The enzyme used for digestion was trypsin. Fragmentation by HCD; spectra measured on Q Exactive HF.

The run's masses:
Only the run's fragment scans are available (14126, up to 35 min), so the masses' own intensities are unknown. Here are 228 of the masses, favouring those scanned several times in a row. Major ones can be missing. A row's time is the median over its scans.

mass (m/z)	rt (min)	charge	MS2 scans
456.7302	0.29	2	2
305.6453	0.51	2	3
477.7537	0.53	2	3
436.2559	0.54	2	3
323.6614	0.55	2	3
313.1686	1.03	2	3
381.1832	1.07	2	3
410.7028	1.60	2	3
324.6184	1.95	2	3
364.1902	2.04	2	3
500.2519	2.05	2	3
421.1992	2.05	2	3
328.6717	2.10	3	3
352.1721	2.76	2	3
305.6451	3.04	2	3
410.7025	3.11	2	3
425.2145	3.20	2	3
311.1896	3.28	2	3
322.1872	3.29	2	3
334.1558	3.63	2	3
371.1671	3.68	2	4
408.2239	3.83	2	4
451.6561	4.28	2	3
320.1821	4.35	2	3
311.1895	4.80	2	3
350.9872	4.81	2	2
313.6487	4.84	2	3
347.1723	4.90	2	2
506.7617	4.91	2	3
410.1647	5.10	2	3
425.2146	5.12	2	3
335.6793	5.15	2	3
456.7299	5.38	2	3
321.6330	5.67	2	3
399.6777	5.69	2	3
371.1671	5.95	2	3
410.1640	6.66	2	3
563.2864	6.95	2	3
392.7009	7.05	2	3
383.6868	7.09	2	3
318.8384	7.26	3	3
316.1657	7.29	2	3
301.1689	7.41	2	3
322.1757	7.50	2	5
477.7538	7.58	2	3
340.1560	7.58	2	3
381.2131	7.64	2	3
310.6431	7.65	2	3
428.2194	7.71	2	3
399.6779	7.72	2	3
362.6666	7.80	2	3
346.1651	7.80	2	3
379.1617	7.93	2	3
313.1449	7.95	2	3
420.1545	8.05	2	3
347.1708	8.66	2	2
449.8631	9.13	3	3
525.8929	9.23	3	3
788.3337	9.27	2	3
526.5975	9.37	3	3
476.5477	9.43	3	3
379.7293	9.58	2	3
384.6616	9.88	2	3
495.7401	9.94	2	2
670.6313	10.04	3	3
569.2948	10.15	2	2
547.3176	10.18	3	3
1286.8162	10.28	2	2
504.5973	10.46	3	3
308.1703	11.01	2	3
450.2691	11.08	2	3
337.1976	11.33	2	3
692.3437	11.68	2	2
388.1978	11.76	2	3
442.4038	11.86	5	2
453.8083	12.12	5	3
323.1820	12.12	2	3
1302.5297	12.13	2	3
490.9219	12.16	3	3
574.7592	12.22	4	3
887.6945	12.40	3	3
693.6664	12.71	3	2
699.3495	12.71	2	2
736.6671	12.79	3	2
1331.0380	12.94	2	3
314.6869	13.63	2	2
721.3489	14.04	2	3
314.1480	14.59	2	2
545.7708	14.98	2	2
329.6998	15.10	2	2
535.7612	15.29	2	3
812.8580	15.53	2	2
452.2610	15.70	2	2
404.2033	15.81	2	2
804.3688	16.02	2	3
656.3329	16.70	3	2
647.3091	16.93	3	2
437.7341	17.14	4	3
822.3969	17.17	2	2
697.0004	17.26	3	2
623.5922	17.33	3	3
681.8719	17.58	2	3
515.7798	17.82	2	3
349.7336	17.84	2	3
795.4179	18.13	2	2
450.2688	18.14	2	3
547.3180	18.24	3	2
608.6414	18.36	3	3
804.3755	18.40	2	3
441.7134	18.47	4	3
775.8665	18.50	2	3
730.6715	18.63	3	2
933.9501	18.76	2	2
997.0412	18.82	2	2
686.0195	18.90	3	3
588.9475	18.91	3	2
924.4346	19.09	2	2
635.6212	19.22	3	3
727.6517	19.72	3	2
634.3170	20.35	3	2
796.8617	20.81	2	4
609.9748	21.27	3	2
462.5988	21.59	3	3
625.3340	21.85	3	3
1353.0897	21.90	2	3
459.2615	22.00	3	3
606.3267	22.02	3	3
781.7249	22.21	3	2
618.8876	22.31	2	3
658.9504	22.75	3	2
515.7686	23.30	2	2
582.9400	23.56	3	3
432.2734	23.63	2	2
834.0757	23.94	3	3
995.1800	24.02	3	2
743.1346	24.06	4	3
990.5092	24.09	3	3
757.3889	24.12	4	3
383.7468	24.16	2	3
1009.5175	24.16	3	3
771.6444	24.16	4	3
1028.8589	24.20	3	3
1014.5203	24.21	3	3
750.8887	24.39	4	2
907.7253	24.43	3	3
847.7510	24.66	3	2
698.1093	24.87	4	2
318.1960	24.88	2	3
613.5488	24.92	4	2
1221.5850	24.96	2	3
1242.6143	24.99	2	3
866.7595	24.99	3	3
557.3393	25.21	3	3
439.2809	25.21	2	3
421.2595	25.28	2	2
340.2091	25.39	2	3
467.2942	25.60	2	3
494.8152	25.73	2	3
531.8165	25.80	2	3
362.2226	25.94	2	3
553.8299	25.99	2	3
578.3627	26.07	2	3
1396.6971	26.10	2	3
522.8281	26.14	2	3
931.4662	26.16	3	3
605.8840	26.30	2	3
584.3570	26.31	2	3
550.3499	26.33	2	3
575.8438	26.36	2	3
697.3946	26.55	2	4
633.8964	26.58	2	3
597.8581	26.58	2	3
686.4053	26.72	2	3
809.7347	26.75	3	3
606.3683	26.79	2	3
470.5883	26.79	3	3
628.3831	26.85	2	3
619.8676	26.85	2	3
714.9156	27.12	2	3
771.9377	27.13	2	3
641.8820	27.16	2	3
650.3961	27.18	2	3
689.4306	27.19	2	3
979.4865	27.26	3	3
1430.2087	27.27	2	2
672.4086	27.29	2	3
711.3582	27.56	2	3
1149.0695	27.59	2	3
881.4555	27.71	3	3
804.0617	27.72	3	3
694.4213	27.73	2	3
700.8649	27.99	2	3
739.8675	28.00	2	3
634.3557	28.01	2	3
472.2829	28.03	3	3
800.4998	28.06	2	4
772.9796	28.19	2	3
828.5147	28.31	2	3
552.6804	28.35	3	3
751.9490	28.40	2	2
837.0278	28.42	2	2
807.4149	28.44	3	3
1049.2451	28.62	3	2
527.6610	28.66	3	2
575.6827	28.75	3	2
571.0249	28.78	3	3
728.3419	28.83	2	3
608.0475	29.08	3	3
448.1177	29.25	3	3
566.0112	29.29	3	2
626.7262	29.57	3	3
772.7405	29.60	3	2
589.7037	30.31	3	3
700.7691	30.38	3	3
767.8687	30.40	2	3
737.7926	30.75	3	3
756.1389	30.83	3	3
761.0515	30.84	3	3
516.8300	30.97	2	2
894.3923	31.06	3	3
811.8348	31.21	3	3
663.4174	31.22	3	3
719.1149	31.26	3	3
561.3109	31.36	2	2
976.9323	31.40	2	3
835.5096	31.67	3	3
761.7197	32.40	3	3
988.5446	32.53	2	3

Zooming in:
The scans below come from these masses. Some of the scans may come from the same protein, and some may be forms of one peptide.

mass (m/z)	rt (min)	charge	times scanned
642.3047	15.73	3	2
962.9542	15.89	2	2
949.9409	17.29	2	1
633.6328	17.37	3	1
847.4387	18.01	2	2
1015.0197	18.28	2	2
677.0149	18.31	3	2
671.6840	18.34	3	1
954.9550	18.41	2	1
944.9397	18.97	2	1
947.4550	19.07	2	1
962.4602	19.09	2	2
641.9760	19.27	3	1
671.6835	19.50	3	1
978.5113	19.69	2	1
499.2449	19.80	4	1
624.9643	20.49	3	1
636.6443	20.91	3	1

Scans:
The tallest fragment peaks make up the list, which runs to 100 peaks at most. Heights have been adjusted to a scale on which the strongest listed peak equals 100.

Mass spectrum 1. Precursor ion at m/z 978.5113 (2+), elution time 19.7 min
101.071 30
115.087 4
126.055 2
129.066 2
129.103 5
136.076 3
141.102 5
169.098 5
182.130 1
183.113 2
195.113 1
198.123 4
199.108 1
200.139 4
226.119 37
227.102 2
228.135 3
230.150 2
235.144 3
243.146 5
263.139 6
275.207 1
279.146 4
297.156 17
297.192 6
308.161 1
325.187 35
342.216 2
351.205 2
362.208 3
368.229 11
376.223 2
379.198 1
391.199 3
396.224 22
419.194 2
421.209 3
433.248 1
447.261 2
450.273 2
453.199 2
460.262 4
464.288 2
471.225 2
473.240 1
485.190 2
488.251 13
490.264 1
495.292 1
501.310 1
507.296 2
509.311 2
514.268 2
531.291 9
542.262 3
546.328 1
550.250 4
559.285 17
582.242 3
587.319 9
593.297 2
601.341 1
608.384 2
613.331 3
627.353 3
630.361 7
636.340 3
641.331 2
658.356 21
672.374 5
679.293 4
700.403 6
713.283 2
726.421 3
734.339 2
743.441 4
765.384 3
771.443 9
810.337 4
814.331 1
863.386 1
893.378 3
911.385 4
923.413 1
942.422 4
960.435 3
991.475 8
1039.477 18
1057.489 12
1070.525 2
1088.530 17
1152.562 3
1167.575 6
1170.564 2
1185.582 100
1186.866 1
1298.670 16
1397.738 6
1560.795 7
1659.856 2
Match: APQVYVLPPPEEEMTKK (confident)
Peak annotations: 275.21 is y2; 507.30 is y4; 636.34 is y5; 765.38 is y6; 991.48 is y8; 1088.53 is y9; 1185.58 is y10; 593.30 is y10^2+; 1298.67 is y11; 1397.74 is y12; 1560.80 is y13; 1659.86 is y14; 169.10 is b2; 297.16 is b3; 396.22 is b4; 559.29 is b5; 658.36 is b6; 771.44 is b7; 129.10 is y1-18; 490.26 is y4-17; 1070.53 is y9-18; 1167.58 is y10-18; 279.15 is b3-18; 379.20 is b4-17; 542.26 is b5-17; 641.33 is b6-17; 141.10 is a2; 368.23 is a4; 531.29 is a5; 630.36 is a6; 743.44 is a7; 195.11 is int(PP); 198.12 is int(PQ-28); 199.11 is int(PE-28); 200.14 is int(QV-28); 226.12 is int(PQ); 227.10 is int(PE); 228.14 is int(QV); 230.15 is int(TK); 235.14 is int(VY-28); 263.14 is int(VY); 325.19 is int(PQV); 362.21 is int(VYV); 376.22 is int(YVL); 391.20 is int(QVY); 421.21 is int(PPPE); 453.20 is int(PPEE); 485.19 is int(PEEE); 488.25 is int(PQVY); 550.25 is int(PPPEE); 582.24 is int(PPEEE); 587.32 is int(PQVYV); 679.29 is int(PPPEEE); 700.40 is int(PQVYVL); 713.28 is int(PPEEEM); 101.07 is imm Q; 136.08 is imm Y

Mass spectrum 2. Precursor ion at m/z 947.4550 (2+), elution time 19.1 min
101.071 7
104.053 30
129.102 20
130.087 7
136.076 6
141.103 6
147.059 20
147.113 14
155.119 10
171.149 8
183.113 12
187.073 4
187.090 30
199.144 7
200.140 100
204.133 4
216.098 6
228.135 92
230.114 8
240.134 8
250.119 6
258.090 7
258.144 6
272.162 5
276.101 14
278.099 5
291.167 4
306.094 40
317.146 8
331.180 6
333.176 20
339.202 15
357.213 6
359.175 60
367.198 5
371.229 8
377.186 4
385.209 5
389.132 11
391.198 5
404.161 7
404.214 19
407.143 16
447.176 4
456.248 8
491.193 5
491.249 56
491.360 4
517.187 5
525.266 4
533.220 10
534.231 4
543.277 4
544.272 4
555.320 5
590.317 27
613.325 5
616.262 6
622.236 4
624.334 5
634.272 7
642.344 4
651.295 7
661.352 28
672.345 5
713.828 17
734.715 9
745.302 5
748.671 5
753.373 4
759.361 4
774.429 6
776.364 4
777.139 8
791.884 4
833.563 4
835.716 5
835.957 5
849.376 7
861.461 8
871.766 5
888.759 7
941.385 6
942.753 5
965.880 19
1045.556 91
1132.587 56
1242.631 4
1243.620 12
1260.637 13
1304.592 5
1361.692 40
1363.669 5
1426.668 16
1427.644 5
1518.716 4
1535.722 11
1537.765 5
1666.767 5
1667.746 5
Match: unassigned

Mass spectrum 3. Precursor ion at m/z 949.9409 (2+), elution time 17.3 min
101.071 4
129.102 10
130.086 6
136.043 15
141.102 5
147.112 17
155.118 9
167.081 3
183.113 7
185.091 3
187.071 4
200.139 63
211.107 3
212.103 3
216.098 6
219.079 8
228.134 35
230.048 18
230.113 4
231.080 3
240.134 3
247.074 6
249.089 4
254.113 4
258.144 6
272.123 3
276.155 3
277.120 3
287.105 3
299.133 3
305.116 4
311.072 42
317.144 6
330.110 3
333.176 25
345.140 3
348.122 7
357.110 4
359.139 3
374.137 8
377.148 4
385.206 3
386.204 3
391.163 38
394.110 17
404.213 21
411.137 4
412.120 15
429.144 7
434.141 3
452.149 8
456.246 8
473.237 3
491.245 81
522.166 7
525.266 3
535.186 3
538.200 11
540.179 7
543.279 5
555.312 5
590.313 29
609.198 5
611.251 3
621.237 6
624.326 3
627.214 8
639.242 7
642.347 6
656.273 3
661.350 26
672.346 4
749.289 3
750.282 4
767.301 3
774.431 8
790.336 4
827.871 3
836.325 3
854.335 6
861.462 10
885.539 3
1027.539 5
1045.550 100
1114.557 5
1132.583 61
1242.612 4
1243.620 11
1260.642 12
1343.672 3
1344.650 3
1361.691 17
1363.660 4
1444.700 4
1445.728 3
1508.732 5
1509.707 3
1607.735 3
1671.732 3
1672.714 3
Match: NIM(+31.99)M(+15.99)TQSPSSLAVSAGEK (probable)
Peak annotations: 147.11 is y1; 276.16 is y2; 333.18 is y3; 404.21 is y4; 491.25 is y5; 590.31 is y6; 661.35 is y7; 774.43 is y8; 861.46 is y9; 1045.55 is y11; 1132.58 is y12; 1260.64 is y13; 1361.69 is y14; 1508.73 is y15; 228.13 is b2; 391.16 is b3; 538.20 is b4; 639.24 is b5; 767.30 is b6; 854.34 is b7; 129.10 is y1-18; 130.09 is y1-17; 258.14 is y2-18; 386.20 is y4-18; 473.24 is y5-18; 1027.54 is y11-18; 1243.62 is y13-17; 1343.67 is y14-18; 1344.65 is y14-17; 672.35 is y14-18^2+; 827.87 is y16-17^2+; 211.11 is b2-17; 374.14 is b3-17; 621.24 is b5-18; 749.29 is b6-18; 750.28 is b6-17; 790.34 is b7-64; 836.33 is b7-18; 200.14 is a2; 611.25 is a5; 167.08 is int(SP-18); 185.09 is int(SP); 187.07 is int(GE); 212.10 is int(TQ-18); 216.10 is int(QS); 230.11 is int(TQ); 231.08 is int(M(+15.99)T-18); 249.09 is int(M(+15.99)T); 254.11 is int(SPS-18); 272.12 is int(SPS); 277.12 is int(IM(+31.99)); 299.13 is int(TQS-18); 311.07 is int(M(+31.99)M(+15.99)); 317.14 is int(TQS); 345.14 is int(SAGE); 359.14 is int(M(+15.99)TQ-18); 377.15 is int(M(+15.99)TQ); 385.21 is int(PSSL); 394.11 is int(M(+31.99)M(+15.99)T-18); 412.12 is int(M(+31.99)M(+15.99)T); 456.25 is int(PSSLA); 540.18 is int(M(+31.99)M(+15.99)TQ); 555.31 is int(PSSLAV); 101.07 is imm Q

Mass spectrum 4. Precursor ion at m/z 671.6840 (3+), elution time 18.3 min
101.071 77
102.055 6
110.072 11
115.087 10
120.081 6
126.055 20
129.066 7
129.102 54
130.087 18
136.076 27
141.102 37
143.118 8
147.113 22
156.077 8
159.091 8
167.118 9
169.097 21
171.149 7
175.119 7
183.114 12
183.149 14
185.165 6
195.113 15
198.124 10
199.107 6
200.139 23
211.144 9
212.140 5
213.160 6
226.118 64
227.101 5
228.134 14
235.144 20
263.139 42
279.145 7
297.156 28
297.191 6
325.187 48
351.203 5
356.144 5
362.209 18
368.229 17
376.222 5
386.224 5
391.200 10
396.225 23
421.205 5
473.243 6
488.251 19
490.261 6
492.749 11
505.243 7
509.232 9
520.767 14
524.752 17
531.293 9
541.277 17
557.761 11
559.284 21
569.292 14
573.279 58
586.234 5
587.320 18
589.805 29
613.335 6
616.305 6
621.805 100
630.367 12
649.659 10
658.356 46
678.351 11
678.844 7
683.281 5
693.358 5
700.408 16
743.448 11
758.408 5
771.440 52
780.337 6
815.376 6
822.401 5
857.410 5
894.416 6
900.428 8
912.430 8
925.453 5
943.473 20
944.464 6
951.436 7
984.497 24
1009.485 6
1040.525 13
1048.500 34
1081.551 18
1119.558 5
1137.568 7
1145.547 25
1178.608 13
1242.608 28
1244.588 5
Match: APQVYVLPPPEEE(+57.02)MTKK (unlikely) or APQVYVLPPPEEEM(+57.02)TKK (unlikely) or APQVYVLPPPEEEMTK(+57.02)K (unlikely)
Peak annotations (best match): 147.11 is y1; 693.36 is y5; 822.40 is y6; 951.44 is y7; 1048.50 is y8; 524.75 is y8^2+; 1145.55 is y9; 573.28 is y9^2+; 1242.61 is y10; 621.81 is y10^2+; 678.35 is y11^2+; 169.10 is b2; 297.16 is b3; 396.23 is b4; 559.28 is b5; 658.36 is b6; 771.44 is b7; 129.10 is y1-18; 130.09 is y1-17; 279.15 is b3-18; 541.28 is b5-18; 925.45 is b16-17^2+; 141.10 is a2; 368.23 is a4; 531.29 is a5; 743.45 is a7; 325.19 is int(PQV); 356.14 is int(PEE); 362.21 is int(VYV); 376.22 is int(YVL); 391.20 is int(QVY); 421.21 is int(PPPE); 488.25 is int(PQVY); 587.32 is int(PQVYV); 101.07 is imm Q; 102.06 is imm E; 136.08 is imm Y

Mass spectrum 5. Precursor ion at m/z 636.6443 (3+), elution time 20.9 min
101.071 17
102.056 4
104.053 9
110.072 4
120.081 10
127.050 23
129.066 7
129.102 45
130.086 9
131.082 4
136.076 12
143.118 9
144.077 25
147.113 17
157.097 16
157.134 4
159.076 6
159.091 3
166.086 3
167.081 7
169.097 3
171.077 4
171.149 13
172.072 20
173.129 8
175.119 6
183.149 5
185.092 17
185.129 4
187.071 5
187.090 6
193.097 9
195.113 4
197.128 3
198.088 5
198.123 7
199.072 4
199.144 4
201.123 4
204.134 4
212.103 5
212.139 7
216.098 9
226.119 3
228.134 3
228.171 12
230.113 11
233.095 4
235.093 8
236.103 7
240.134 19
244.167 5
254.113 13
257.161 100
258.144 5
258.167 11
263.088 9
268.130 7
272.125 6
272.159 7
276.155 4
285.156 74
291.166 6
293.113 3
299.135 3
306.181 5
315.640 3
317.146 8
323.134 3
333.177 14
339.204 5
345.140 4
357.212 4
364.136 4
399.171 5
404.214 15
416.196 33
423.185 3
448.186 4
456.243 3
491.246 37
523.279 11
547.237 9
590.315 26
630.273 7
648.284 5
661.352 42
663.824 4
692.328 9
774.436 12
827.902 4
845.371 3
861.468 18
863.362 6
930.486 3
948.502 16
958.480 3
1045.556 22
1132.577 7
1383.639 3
Against scan 3, the neutral mass is about 9.04 Da heavier. Recurring here: scan 3's y4, y5, y6, y7, y8, y9, y11 and y12. Moved by the same mass: that scan's b4 to 547.24, b5 to 648.28.
Match: (+57.02)-NIMMTQSPSSLAVSAGEK (probable)
Peak annotations: 147.11 is y1; 276.16 is y2; 333.18 is y3; 404.21 is y4; 491.25 is y5; 590.32 is y6; 661.35 is y7; 774.44 is y8; 861.47 is y9; 948.50 is y10; 1045.56 is y11; 523.28 is y11^2+; 1132.58 is y12; 172.07 is b1; 285.16 is b2; 416.20 is b3; 547.24 is b4; 648.28 is b5; 129.10 is y1-18; 130.09 is y1-17; 258.14 is y2-18; 930.49 is y10-18; 268.13 is b2-17; 399.17 is b3-17; 630.27 is b5-18; 845.37 is b7-18; 144.08 is a1; 257.16 is a2; 129.07 is int(AG); 131.08 is int(SA-28); 157.10 is int(SP-28); 157.13 is int(LA-28); 159.08 is int(SA); 167.08 is int(SP-18); 173.13 is int(SL-28); 185.09 is int(SP); 185.13 is int(LA); 187.07 is int(GE); 198.09 is int(QS-18); 201.12 is int(SL); 212.10 is int(TQ-18); 216.10 is int(QS); 230.11 is int(TQ); 233.10 is int(MT); 235.09 is int(MM-28); 254.11 is int(SPS-18); 263.09 is int(MM); 272.13 is int(SPS); 272.16 is int(SLA); 299.14 is int(TQS-18); 317.15 is int(TQS); 345.14 is int(SAGE); 364.14 is int(MMT); 448.19 is int(MTQS); 456.24 is int(PSSLA); 101.07 is imm Q; 102.06 is imm E; 104.05 is imm M

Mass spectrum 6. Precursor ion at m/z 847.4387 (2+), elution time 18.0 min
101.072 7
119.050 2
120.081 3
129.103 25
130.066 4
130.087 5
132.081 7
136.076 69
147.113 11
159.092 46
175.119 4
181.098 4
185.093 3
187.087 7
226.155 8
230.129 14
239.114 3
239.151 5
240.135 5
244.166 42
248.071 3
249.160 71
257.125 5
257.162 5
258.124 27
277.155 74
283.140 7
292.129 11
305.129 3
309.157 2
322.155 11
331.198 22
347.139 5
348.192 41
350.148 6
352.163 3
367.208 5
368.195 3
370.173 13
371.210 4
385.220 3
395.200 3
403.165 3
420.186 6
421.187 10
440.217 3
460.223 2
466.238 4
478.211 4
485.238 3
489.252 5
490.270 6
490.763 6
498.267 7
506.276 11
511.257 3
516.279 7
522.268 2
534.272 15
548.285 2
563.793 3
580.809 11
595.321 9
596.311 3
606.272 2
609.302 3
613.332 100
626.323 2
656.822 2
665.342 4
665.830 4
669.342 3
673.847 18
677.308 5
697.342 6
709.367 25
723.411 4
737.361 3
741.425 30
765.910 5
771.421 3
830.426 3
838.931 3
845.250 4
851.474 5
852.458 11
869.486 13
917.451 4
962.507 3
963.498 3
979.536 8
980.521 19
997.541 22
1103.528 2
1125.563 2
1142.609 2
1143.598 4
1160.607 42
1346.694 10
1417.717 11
Match: YLAWYQQKPGQSPK (confident)
Peak annotations: 147.11 is y1; 244.17 is y2; 331.20 is y3; 516.28 is y5; 613.33 is y6; 741.43 is y7; 869.49 is y8; 997.54 is y9; 1160.61 is y10; 580.81 is y10^2+; 1346.69 is y11; 673.85 is y11^2+; 1417.72 is y12; 709.37 is y12^2+; 765.91 is y13^2+; 277.16 is b2; 348.19 is b3; 534.27 is b4; 697.34 is b5; 129.10 is y1-18; 130.09 is y1-17; 226.16 is y2-18; 498.27 is y5-18; 595.32 is y6-18; 596.31 is y6-17; 723.41 is y7-18; 851.47 is y8-18; 852.46 is y8-17; 979.54 is y9-18; 980.52 is y9-17; 490.27 is y9-18^2+; 490.76 is y9-17^2+; 249.16 is a2; 506.28 is a4; 669.34 is a5; 838.93 is parent-17^2+; 185.09 is int(SP); 230.13 is int(AW-28); 257.13 is int(QQ); 257.16 is int(QK); 258.12 is int(AW); 283.14 is int(PGQ); 292.13 is int(YQ); 322.16 is int(WY-28); 350.15 is int(WY); 370.17 is int(PGQS); 371.21 is int(LAW); 385.22 is int(QQK); 420.19 is int(YQQ); 421.19 is int(AWY); 478.21 is int(WYQ); 548.29 is int(YQQK); 606.27 is int(WYQQ); 101.07 is imm Q; 136.08 is imm Y; 159.09 is imm W

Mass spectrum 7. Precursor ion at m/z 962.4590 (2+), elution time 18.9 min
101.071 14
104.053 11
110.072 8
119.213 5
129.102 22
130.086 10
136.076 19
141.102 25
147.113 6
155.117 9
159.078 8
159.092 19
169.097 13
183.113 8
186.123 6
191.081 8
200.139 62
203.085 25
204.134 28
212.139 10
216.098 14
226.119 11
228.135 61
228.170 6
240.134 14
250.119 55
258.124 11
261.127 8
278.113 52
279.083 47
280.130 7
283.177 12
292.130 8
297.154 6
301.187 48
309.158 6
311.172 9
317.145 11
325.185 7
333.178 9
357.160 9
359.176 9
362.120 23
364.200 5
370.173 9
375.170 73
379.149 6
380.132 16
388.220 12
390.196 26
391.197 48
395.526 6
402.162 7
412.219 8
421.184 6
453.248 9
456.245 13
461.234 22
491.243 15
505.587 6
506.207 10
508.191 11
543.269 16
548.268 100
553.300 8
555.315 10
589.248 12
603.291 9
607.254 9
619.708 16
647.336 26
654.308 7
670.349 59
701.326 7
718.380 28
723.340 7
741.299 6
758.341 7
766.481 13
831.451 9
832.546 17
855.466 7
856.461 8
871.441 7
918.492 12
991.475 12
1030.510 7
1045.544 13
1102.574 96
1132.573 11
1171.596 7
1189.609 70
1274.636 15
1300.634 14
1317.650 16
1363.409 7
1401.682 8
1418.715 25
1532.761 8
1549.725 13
Match: NIM(+15.99)MTQSPSSLAVSAGE(+57.02)K (likely)
Peak annotations: 147.11 is y1; 333.18 is y2; 390.20 is y3; 461.23 is y4; 548.27 is y5; 647.34 is y6; 718.38 is y7; 831.45 is y8; 918.49 is y9; 1102.57 is y11; 1189.61 is y12; 1317.65 is y13; 1418.72 is y14; 228.14 is b2; 375.17 is b3; 506.21 is b4; 607.25 is b5; 129.10 is y1-18; 130.09 is y1-17; 543.27 is y11-17^2+; 1171.60 is y12-18; 1300.63 is y13-17; 1401.68 is y14-17; 311.17 is b3-64; 357.16 is b3-18; 589.25 is b5-18; 200.14 is a2; 159.08 is int(SA); 216.10 is int(QS); 261.13 is int(IM(+15.99)); 279.08 is int(M(+15.99)M); 317.15 is int(TQS); 362.12 is int(M(+15.99)MT-18); 380.13 is int(M(+15.99)MT); 402.16 is int(SAGE(+57.02)); 456.25 is int(PSSLA); 508.19 is int(M(+15.99)MTQ); 555.32 is int(PSSLAV); 101.07 is imm Q; 104.05 is imm M

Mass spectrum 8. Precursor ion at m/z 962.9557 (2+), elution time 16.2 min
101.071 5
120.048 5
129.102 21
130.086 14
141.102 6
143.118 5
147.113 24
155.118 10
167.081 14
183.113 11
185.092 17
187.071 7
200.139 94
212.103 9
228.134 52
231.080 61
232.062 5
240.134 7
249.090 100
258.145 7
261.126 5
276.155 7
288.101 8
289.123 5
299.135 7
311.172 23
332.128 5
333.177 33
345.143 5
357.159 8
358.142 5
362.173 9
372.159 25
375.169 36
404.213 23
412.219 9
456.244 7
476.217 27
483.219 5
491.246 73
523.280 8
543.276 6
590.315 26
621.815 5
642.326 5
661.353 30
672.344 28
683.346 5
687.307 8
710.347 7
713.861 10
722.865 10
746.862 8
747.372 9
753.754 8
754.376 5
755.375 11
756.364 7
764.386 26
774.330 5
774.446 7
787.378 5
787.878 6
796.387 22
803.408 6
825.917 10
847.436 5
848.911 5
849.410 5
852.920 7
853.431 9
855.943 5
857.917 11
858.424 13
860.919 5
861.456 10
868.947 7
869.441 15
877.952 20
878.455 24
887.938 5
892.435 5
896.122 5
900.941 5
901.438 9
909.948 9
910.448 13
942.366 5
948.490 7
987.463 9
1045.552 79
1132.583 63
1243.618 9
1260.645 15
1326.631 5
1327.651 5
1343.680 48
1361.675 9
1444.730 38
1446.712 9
Compared with scan 5, this peptide measures about 16.99 Da heavier. The peaks in common include that scan's y4, y5, y6, y7, y10, y11, y11^2+ and y12.
Match: (+42.01)-NIM(+15.99)M(+15.99)TQSPSSLAVSAGEK (confident)
Peak annotations: 147.11 is y1; 276.16 is y2; 333.18 is y3; 404.21 is y4; 491.25 is y5; 590.32 is y6; 661.35 is y7; 948.49 is y10; 1045.55 is y11; 523.28 is y11^2+; 1132.58 is y12; 1260.65 is y13; 129.10 is y1-18; 130.09 is y1-17; 258.15 is y2-18; 1243.62 is y13-17; 621.82 is y13-18^2+; 1343.68 is y14-18; 672.34 is y14-18^2+; 1444.73 is y15-64; 345.14 is int(SAGE); 456.24 is int(PSSLA); 101.07 is imm Q

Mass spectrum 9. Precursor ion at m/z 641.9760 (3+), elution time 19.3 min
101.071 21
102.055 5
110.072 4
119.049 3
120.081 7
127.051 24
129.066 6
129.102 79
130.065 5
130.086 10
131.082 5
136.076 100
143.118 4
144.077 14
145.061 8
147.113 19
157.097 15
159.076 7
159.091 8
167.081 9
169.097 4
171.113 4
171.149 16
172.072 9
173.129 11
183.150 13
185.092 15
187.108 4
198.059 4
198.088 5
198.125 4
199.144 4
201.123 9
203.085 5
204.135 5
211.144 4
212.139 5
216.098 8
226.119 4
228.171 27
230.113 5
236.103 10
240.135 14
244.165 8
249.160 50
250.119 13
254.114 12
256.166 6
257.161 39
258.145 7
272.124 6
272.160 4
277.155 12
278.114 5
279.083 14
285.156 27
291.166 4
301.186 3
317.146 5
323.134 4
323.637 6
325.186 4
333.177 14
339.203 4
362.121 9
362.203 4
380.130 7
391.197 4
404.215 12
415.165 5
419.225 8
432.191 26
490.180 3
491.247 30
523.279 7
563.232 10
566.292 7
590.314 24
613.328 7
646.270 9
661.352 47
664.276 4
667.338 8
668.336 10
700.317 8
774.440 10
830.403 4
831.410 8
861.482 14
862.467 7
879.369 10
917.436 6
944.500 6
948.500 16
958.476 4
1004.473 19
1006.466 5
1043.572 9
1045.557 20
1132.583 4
Compared with scan 8, this peptide measures about 0.99 Da lighter. Shared peaks include that scan's y4, y5, y6, y7, y10, y11, y11^2+ and y12.
Match: (+57.02)-NIM(+15.99)MTQSPSSLAVSAGEK (probable)
Peak annotations: 147.11 is y1; 333.18 is y3; 404.22 is y4; 491.25 is y5; 590.31 is y6; 661.35 is y7; 774.44 is y8; 948.50 is y10; 1045.56 is y11; 523.28 is y11^2+; 1132.58 is y12; 172.07 is b1; 285.16 is b2; 432.19 is b3; 563.23 is b4; 664.28 is b5; 879.37 is b7; 129.10 is y1-18; 130.09 is y1-17; 258.15 is y2-18; 415.17 is b3-17; 646.27 is b5-18; 144.08 is a1; 257.16 is a2; 198.09 is int(SAG-18); 216.10 is int(SAG); 254.11 is int(SPS-18); 272.12 is int(SPS); 272.16 is int(SLA); 317.15 is int(TQS); 362.12 is int(M(+15.99)MT-18); 380.13 is int(M(+15.99)MT); 101.07 is imm Q; 102.06 is imm E

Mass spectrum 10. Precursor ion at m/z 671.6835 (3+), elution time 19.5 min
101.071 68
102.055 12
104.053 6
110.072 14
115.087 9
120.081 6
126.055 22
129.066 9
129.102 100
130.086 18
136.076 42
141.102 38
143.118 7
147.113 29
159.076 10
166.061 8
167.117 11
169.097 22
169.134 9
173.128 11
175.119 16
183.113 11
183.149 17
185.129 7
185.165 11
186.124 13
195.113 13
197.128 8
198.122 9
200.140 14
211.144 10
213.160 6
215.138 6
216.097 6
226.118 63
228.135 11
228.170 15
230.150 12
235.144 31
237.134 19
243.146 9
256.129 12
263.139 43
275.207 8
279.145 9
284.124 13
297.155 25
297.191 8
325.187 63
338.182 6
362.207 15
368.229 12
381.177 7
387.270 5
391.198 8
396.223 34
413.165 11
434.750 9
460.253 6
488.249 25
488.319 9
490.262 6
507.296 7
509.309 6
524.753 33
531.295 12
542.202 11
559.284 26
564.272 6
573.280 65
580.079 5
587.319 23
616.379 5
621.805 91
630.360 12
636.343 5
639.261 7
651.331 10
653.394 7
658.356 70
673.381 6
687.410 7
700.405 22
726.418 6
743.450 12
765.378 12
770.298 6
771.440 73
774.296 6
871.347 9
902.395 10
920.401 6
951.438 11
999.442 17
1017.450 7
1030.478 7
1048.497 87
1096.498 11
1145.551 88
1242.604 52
Compared with scan 1, the neutral mass is about 57.02 Da heavier. The peaks in common include scan 1's b4, b5, b6, b7, y2, y4, y5 and y6. Shifted by that mass, divided by the ion's charge: that scan's y8 to 1048.50, y9 to 1145.55, y10 to 1242.60, y10^2+ to 621.81.
Match: APQVYVLPPPE(+57.02)EEMTKK (probable)
Peak annotations: 147.11 is y1; 275.21 is y2; 507.30 is y4; 636.34 is y5; 765.38 is y6; 951.44 is y7; 1048.50 is y8; 524.75 is y8^2+; 1145.55 is y9; 573.28 is y9^2+; 1242.60 is y10; 621.81 is y10^2+; 169.10 is b2; 297.16 is b3; 396.22 is b4; 559.28 is b5; 658.36 is b6; 771.44 is b7; 129.10 is y1-18; 130.09 is y1-17; 1030.48 is y8-18; 564.27 is y9-18^2+; 279.15 is b3-18; 141.10 is a2; 368.23 is a4; 531.30 is a5; 630.36 is a6; 743.45 is a7; 167.12 is int(PP-28); 183.15 is int(LP-28); 185.17 is int(VL-28); 195.11 is int(PP); 198.12 is int(PQ-28); 200.14 is int(QV-28); 211.14 is int(LP); 213.16 is int(VL); 226.12 is int(PQ); 228.14 is int(QV); 230.15 is int(TK); 235.14 is int(VY-28); 256.13 is int(PE(+57.02)-28); 263.14 is int(VY); 284.12 is int(PE(+57.02)); 325.19 is int(PQV); 362.21 is int(VYV); 381.18 is int(PPE(+57.02)); 391.20 is int(QVY); 413.17 is int(PE(+57.02)E); 488.25 is int(PQVY); 587.32 is int(PQVYV); 639.26 is int(PPE(+57.02)EE); 700.41 is int(PQVYVL); 770.30 is int(PPE(+57.02)EEM); 774.30 is int(PE(+57.02)EEMT); 101.07 is imm Q; 102.06 is imm E; 104.05 is imm M; 136.08 is imm Y

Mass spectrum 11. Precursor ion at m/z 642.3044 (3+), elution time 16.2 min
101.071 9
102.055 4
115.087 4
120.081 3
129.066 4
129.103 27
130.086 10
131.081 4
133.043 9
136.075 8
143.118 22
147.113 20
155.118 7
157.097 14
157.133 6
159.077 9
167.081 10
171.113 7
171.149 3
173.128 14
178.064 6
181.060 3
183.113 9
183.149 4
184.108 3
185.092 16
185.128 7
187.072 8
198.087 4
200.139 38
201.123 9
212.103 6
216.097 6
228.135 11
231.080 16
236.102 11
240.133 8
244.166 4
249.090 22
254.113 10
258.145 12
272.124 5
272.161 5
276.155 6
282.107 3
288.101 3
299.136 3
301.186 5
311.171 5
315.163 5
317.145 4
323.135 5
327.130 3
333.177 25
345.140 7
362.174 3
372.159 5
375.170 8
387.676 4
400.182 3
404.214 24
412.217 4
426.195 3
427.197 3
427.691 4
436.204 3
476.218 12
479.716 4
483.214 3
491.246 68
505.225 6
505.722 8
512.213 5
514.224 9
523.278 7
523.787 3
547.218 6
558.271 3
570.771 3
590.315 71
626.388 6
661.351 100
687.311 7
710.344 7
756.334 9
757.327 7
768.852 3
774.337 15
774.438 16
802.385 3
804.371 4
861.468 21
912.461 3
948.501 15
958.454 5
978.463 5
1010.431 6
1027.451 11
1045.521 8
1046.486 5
The same neutral mass as scan 8, at another charge and at about the same time. Shared peaks include scan 8's y2, y3, y4, y5, y6, y7, y10 and y11^2+.
Match: (+42.01)-NIM(+15.99)M(+15.99)TQSPSSLAVSAGEK (confident)
Peak annotations: 147.11 is y1; 276.16 is y2; 333.18 is y3; 404.21 is y4; 491.25 is y5; 590.32 is y6; 661.35 is y7; 774.44 is y8; 861.47 is y9; 948.50 is y10; 523.28 is y11^2+; 129.10 is y1-18; 130.09 is y1-17; 258.15 is y2-18; 315.16 is y3-18; 129.07 is a1; 198.09 is int(SAG-18); 216.10 is int(SAG); 254.11 is int(SPS-18); 272.12 is int(SPS); 272.16 is int(SLA); 299.14 is int(TQS-18); 317.15 is int(TQS); 345.14 is int(SAGE); 400.18 is int(QSPS); 101.07 is imm Q; 102.06 is imm E

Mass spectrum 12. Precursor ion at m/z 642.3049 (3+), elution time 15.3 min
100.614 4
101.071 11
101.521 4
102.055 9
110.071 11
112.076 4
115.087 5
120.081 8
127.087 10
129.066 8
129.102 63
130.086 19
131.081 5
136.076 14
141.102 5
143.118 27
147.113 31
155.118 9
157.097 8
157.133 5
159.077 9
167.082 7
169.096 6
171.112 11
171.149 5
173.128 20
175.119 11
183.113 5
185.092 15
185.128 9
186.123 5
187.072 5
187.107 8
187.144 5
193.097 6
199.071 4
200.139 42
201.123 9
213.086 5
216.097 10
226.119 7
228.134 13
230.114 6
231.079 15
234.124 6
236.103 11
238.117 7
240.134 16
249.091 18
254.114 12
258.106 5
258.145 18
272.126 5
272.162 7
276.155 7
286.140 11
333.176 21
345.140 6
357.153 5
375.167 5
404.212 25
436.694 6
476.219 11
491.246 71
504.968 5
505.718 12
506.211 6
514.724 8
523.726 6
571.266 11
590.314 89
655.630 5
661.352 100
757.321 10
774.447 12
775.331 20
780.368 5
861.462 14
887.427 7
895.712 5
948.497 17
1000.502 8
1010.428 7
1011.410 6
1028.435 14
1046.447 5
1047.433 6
Same precursor as scan 11. Shared peaks include scan 11's y2, y3, y4, y5, y6, y7, y9 and y10.
Match: (+42.01)-NIM(+15.99)M(+15.99)TQSPSSLAVSAGEK (confident)
Peak annotations: 147.11 is y1; 276.16 is y2; 333.18 is y3; 404.21 is y4; 491.25 is y5; 590.31 is y6; 661.35 is y7; 861.46 is y9; 948.50 is y10; 129.10 is y1-18; 130.09 is y1-17; 258.15 is y2-18; 129.07 is a1; 216.10 is int(SAG); 254.11 is int(SPS-18); 258.11 is int(AGE); 272.13 is int(SPS); 272.16 is int(SLA); 345.14 is int(SAGE); 101.07 is imm Q; 102.06 is imm E

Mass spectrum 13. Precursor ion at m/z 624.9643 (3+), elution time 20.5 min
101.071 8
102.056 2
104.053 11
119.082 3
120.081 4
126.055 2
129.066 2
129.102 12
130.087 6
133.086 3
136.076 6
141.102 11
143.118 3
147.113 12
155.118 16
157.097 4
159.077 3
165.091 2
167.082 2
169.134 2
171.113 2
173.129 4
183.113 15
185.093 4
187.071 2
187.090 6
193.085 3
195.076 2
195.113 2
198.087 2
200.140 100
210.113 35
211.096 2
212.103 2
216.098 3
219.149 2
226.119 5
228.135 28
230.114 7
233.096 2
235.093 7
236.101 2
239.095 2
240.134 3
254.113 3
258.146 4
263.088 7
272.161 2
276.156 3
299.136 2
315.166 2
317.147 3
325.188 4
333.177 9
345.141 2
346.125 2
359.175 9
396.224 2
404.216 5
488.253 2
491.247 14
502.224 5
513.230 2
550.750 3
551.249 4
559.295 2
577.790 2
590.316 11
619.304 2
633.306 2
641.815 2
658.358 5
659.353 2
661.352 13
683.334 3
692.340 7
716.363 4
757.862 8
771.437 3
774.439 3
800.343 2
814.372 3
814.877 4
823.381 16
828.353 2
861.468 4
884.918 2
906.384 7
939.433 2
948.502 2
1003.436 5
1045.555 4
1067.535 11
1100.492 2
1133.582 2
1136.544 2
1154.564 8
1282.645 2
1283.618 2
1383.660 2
Match: unidentified

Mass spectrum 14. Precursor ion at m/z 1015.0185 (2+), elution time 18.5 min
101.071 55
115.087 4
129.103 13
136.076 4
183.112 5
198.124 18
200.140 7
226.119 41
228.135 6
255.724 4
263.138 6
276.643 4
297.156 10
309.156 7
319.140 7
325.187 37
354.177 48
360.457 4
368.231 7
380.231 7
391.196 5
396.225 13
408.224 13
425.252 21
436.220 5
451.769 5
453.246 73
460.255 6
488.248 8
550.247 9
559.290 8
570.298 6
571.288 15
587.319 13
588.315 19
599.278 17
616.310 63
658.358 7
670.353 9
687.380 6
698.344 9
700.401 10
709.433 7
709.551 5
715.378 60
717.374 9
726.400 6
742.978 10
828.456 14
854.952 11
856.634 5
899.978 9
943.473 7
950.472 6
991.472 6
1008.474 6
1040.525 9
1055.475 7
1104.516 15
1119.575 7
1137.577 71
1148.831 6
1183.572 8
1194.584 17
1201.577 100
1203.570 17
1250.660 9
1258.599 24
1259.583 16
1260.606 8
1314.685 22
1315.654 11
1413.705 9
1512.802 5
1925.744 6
Match: (+57.02)-APQVYVLPPPEEEM(+15.99)TKK (unlikely)
Peak annotations: 1104.52 is y9; 1201.58 is y10; 226.12 is b2; 354.18 is b3; 453.25 is b4; 616.31 is b5; 715.38 is b6; 828.46 is b7; 129.10 is y1-18; 717.37 is y6-64; 943.47 is y8-64; 1040.53 is y9-64; 1137.58 is y10-64; 1183.57 is y10-18; 1250.66 is y11-64; 1512.80 is y13-64; 436.22 is b4-17; 599.28 is b5-17; 101.07 is a1; 198.12 is a2; 425.25 is a4; 588.32 is a5; 687.38 is a6; 200.14 is int(QV-28); 228.14 is int(QV); 263.14 is int(VY); 325.19 is int(PQV); 391.20 is int(QVY); 488.25 is int(PQVY); 550.25 is int(PPPEE); 587.32 is int(PQVYV); 700.40 is int(PQVYVL); 136.08 is imm Y

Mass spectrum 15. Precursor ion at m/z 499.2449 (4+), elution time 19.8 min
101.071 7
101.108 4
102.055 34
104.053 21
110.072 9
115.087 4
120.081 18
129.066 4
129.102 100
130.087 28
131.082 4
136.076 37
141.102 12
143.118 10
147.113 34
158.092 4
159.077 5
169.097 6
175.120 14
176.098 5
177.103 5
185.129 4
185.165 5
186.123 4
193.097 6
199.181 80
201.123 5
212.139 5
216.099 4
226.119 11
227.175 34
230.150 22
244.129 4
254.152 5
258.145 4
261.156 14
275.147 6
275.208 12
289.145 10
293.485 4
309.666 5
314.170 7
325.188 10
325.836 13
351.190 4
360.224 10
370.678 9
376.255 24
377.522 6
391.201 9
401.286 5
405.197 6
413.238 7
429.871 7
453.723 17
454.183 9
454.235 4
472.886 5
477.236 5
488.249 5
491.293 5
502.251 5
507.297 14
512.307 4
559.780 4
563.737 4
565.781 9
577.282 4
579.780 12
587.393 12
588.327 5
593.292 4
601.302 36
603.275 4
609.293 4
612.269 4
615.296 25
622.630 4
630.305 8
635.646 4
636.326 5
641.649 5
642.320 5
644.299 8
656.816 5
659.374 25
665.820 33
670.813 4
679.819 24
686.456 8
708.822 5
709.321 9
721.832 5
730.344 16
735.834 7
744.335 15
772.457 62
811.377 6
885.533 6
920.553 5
Relative to scan 10, the neutral mass is about 19.08 Da lighter. Shared peaks include scan 10's b2, y1, y2 and y4. Shifted by that mass, divided by the ion's charge: that scan's y9^2+ to 563.74, y10^2+ to 612.27.
Match: APQVYVLPPPEEEMTKK plus a calcium ion in place of two protons (+37.947 Da), site not determined (probable)
Peak annotations: 147.11 is y1; 275.21 is y2; 376.26 is y3; 507.30 is y4; 254.15 is y4^2+; 563.74 is y9^2+; 612.27 is y10^2+; 609.29 is y15^3+; 641.65 is y16^3+; 169.10 is b2; 129.10 is y1-18; 130.09 is y1-17; 309.67 is y5-18^2+; 141.10 is a2; 101.07 is imm Q; 101.11 is imm K; 102.06 is imm E; 104.05 is imm M; 136.08 is imm Y

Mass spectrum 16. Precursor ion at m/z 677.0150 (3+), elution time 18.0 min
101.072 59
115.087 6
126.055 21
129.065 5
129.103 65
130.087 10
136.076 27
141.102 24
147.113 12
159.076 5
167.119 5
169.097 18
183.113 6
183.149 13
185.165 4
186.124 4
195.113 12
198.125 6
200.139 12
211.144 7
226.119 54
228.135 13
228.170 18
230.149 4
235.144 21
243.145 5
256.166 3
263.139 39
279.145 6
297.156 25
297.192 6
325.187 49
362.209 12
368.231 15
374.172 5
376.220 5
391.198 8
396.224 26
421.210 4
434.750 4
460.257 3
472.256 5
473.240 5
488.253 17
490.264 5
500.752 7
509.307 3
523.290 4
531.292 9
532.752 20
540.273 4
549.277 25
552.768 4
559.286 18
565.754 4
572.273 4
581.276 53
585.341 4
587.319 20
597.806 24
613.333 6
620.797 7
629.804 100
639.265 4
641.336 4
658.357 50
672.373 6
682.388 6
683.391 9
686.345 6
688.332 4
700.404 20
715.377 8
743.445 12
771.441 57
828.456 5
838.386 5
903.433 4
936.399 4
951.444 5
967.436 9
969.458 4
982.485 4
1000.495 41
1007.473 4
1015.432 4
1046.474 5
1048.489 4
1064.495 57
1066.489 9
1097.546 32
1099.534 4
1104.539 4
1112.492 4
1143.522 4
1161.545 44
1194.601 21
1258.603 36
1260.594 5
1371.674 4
Match: APQVYVLPPPEE(+57.02)EM(+15.99)TKK (unlikely) or APQVYVLPPPEEE(+57.02)M(+15.99)TKK (unlikely) or APQVYVLPPPE(+57.02)EEM(+15.99)TKK (unlikely)
Peak annotations (best match): 147.11 is y1; 523.29 is y4; 967.44 is y7; 1064.50 is y8; 532.75 is y8^2+; 1161.55 is y9; 581.28 is y9^2+; 1258.60 is y10; 629.80 is y10^2+; 1371.67 is y11; 686.35 is y11^2+; 169.10 is b2; 297.16 is b3; 396.22 is b4; 559.29 is b5; 658.36 is b6; 771.44 is b7; 129.10 is y1-18; 130.09 is y1-17; 1000.50 is y8-64; 1046.47 is y8-18; 500.75 is y8-64^2+; 1097.55 is y9-64; 1143.52 is y9-18; 549.28 is y9-64^2+; 572.27 is y9-18^2+; 1194.60 is y10-64; 597.81 is y10-64^2+; 620.80 is y10-18^2+; 279.15 is b3-18; 641.34 is b6-17; 141.10 is a2; 368.23 is a4; 531.29 is a5; 743.45 is a7; 167.12 is int(PP-28); 183.15 is int(LP-28); 195.11 is int(PP); 198.13 is int(PQ-28); 200.14 is int(QV-28); 211.14 is int(LP); 226.12 is int(PQ); 228.14 is int(QV); 230.15 is int(TK); 235.14 is int(VY-28); 263.14 is int(VY); 325.19 is int(PQV); 362.21 is int(VYV); 391.20 is int(QVY); 421.21 is int(PPPE); 488.25 is int(PQVY); 490.26 is int(QVYV); 587.32 is int(PQVYV); 639.27 is int(PPEE(+57.02)E); 700.40 is int(PQVYVL); 101.07 is imm Q; 136.08 is imm Y

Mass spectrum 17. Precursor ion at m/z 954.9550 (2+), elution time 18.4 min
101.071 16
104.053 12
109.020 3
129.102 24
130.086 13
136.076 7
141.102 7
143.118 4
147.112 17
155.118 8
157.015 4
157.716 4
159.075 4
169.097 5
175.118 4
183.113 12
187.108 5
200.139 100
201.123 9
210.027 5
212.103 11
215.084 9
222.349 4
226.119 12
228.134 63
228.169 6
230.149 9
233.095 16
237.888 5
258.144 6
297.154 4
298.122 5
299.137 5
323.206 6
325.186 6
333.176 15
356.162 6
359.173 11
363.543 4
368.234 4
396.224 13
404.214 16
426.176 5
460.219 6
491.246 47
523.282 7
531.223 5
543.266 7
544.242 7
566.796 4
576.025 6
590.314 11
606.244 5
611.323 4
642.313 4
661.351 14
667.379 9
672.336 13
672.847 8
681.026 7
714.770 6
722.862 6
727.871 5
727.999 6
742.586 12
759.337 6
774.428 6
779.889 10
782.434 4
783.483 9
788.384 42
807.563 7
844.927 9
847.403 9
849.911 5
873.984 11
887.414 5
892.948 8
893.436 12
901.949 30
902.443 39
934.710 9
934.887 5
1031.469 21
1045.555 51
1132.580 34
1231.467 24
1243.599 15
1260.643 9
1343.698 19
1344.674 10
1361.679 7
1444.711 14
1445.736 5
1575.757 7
Relative to scan 11, this peptide measures about 16.00 Da lighter. Shared peaks include that scan's y1, y3, y4, y5, y6, y7, y8 and y11^2+.
Match: (+42.01)-NIMM(+15.99)TQSPSSLAVSAGEK (possible) or (+42.01)-NIM(+15.99)MTQSPSSLAVSAGEK (possible)
Peak annotations (best match): 147.11 is y1; 333.18 is y3; 404.21 is y4; 491.25 is y5; 590.31 is y6; 661.35 is y7; 774.43 is y8; 1045.56 is y11; 523.28 is y11^2+; 1132.58 is y12; 566.80 is y12^2+; 1260.64 is y13; 1361.68 is y14; 129.10 is y1-18; 130.09 is y1-17; 258.14 is y2-18; 1344.67 is y14-17; 672.34 is y14-18^2+; 1575.76 is y16-64; 101.07 is imm Q; 104.05 is imm M

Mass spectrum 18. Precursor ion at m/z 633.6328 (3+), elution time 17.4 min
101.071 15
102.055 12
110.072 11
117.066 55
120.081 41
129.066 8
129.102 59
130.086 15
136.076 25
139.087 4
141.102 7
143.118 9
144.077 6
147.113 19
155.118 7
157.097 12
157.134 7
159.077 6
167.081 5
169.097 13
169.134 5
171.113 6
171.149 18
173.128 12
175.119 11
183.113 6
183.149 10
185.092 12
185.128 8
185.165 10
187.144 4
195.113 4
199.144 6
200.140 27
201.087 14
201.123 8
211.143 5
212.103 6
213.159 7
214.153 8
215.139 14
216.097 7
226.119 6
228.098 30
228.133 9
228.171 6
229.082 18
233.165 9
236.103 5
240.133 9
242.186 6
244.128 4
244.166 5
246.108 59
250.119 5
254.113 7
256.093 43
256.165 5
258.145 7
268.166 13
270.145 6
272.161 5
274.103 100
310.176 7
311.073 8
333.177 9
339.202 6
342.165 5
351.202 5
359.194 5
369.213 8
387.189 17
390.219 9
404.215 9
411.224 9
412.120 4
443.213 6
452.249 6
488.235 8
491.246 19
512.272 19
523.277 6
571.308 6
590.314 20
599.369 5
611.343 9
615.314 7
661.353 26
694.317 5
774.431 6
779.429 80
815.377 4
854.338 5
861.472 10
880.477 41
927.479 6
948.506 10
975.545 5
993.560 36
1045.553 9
Same neutral mass as scan 3, in a different charge state and at about the same time. A modification may sit on another residue here, which would move the fragments between the two sites. Recurring here: scan 3's y3, y4, y5, y6, y7, y8, y9 and y11.
Match: NIM(+15.99)M(+31.99)TQSPSSLAVSAGEK (probable)
Peak annotations: 147.11 is y1; 333.18 is y3; 404.22 is y4; 491.25 is y5; 590.31 is y6; 661.35 is y7; 774.43 is y8; 861.47 is y9; 948.51 is y10; 1045.55 is y11; 523.28 is y11^2+; 228.13 is b2; 854.34 is b7; 129.10 is y1-18; 130.09 is y1-17; 258.15 is y2-18; 387.19 is y4-17; 200.14 is a2; 101.07 is imm Q; 102.06 is imm E

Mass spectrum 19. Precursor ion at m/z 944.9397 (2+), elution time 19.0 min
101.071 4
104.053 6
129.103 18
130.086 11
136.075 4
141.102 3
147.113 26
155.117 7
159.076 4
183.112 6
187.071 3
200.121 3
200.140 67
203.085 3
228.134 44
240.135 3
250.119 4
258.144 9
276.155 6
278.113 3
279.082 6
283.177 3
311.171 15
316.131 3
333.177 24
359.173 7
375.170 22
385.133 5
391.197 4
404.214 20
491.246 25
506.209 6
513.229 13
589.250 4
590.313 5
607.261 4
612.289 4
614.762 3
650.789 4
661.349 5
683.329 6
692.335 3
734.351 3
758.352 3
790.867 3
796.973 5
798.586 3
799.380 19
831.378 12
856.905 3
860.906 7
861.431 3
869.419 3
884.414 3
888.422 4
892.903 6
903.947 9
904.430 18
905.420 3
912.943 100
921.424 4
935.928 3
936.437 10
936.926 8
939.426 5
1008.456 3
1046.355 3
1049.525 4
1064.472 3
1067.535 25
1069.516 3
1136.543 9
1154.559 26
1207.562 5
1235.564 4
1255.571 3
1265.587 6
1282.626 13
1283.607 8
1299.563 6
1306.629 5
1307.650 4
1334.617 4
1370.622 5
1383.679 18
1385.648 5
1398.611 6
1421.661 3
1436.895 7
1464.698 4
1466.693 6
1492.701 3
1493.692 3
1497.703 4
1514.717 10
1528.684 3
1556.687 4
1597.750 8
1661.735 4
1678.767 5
Match: not identified

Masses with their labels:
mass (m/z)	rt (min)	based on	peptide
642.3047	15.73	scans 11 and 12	(+42.01)-NIM(+15.99)M(+15.99)TQSPSSLAVSAGEK
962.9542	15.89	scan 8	(+42.01)-NIM(+15.99)M(+15.99)TQSPSSLAVSAGEK
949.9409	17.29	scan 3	NIM(+31.99)M(+15.99)TQSPSSLAVSAGEK
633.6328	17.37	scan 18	NIM(+15.99)M(+31.99)TQSPSSLAVSAGEK
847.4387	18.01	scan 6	YLAWYQQKPGQSPK
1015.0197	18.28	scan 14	(+57.02)-APQVYVLPPPEEEM(+15.99)TKK (only a guess)
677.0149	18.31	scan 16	APQVYVLPPPEE(+57.02)EM(+15.99)TKK (only a guess)
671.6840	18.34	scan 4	APQVYVLPPPEEE(+57.02)MTKK (only a guess)
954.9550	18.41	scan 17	(+42.01)-NIMM(+15.99)TQSPSSLAVSAGEK (site uncertain)
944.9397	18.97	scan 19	unlabelled
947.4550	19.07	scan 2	unlabelled
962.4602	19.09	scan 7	NIM(+15.99)MTQSPSSLAVSAGE(+57.02)K (uncertain)
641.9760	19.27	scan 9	(+57.02)-NIM(+15.99)MTQSPSSLAVSAGEK
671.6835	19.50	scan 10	APQVYVLPPPE(+57.02)EEMTKK
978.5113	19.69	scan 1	APQVYVLPPPEEEMTKK
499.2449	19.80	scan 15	APQVYVLPPPEEEMTKK, carrying a calcium ion in place of two protons (+37.947 Da) at an undetermined site
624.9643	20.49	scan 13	unlabelled
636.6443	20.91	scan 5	(+57.02)-NIMMTQSPSSLAVSAGEK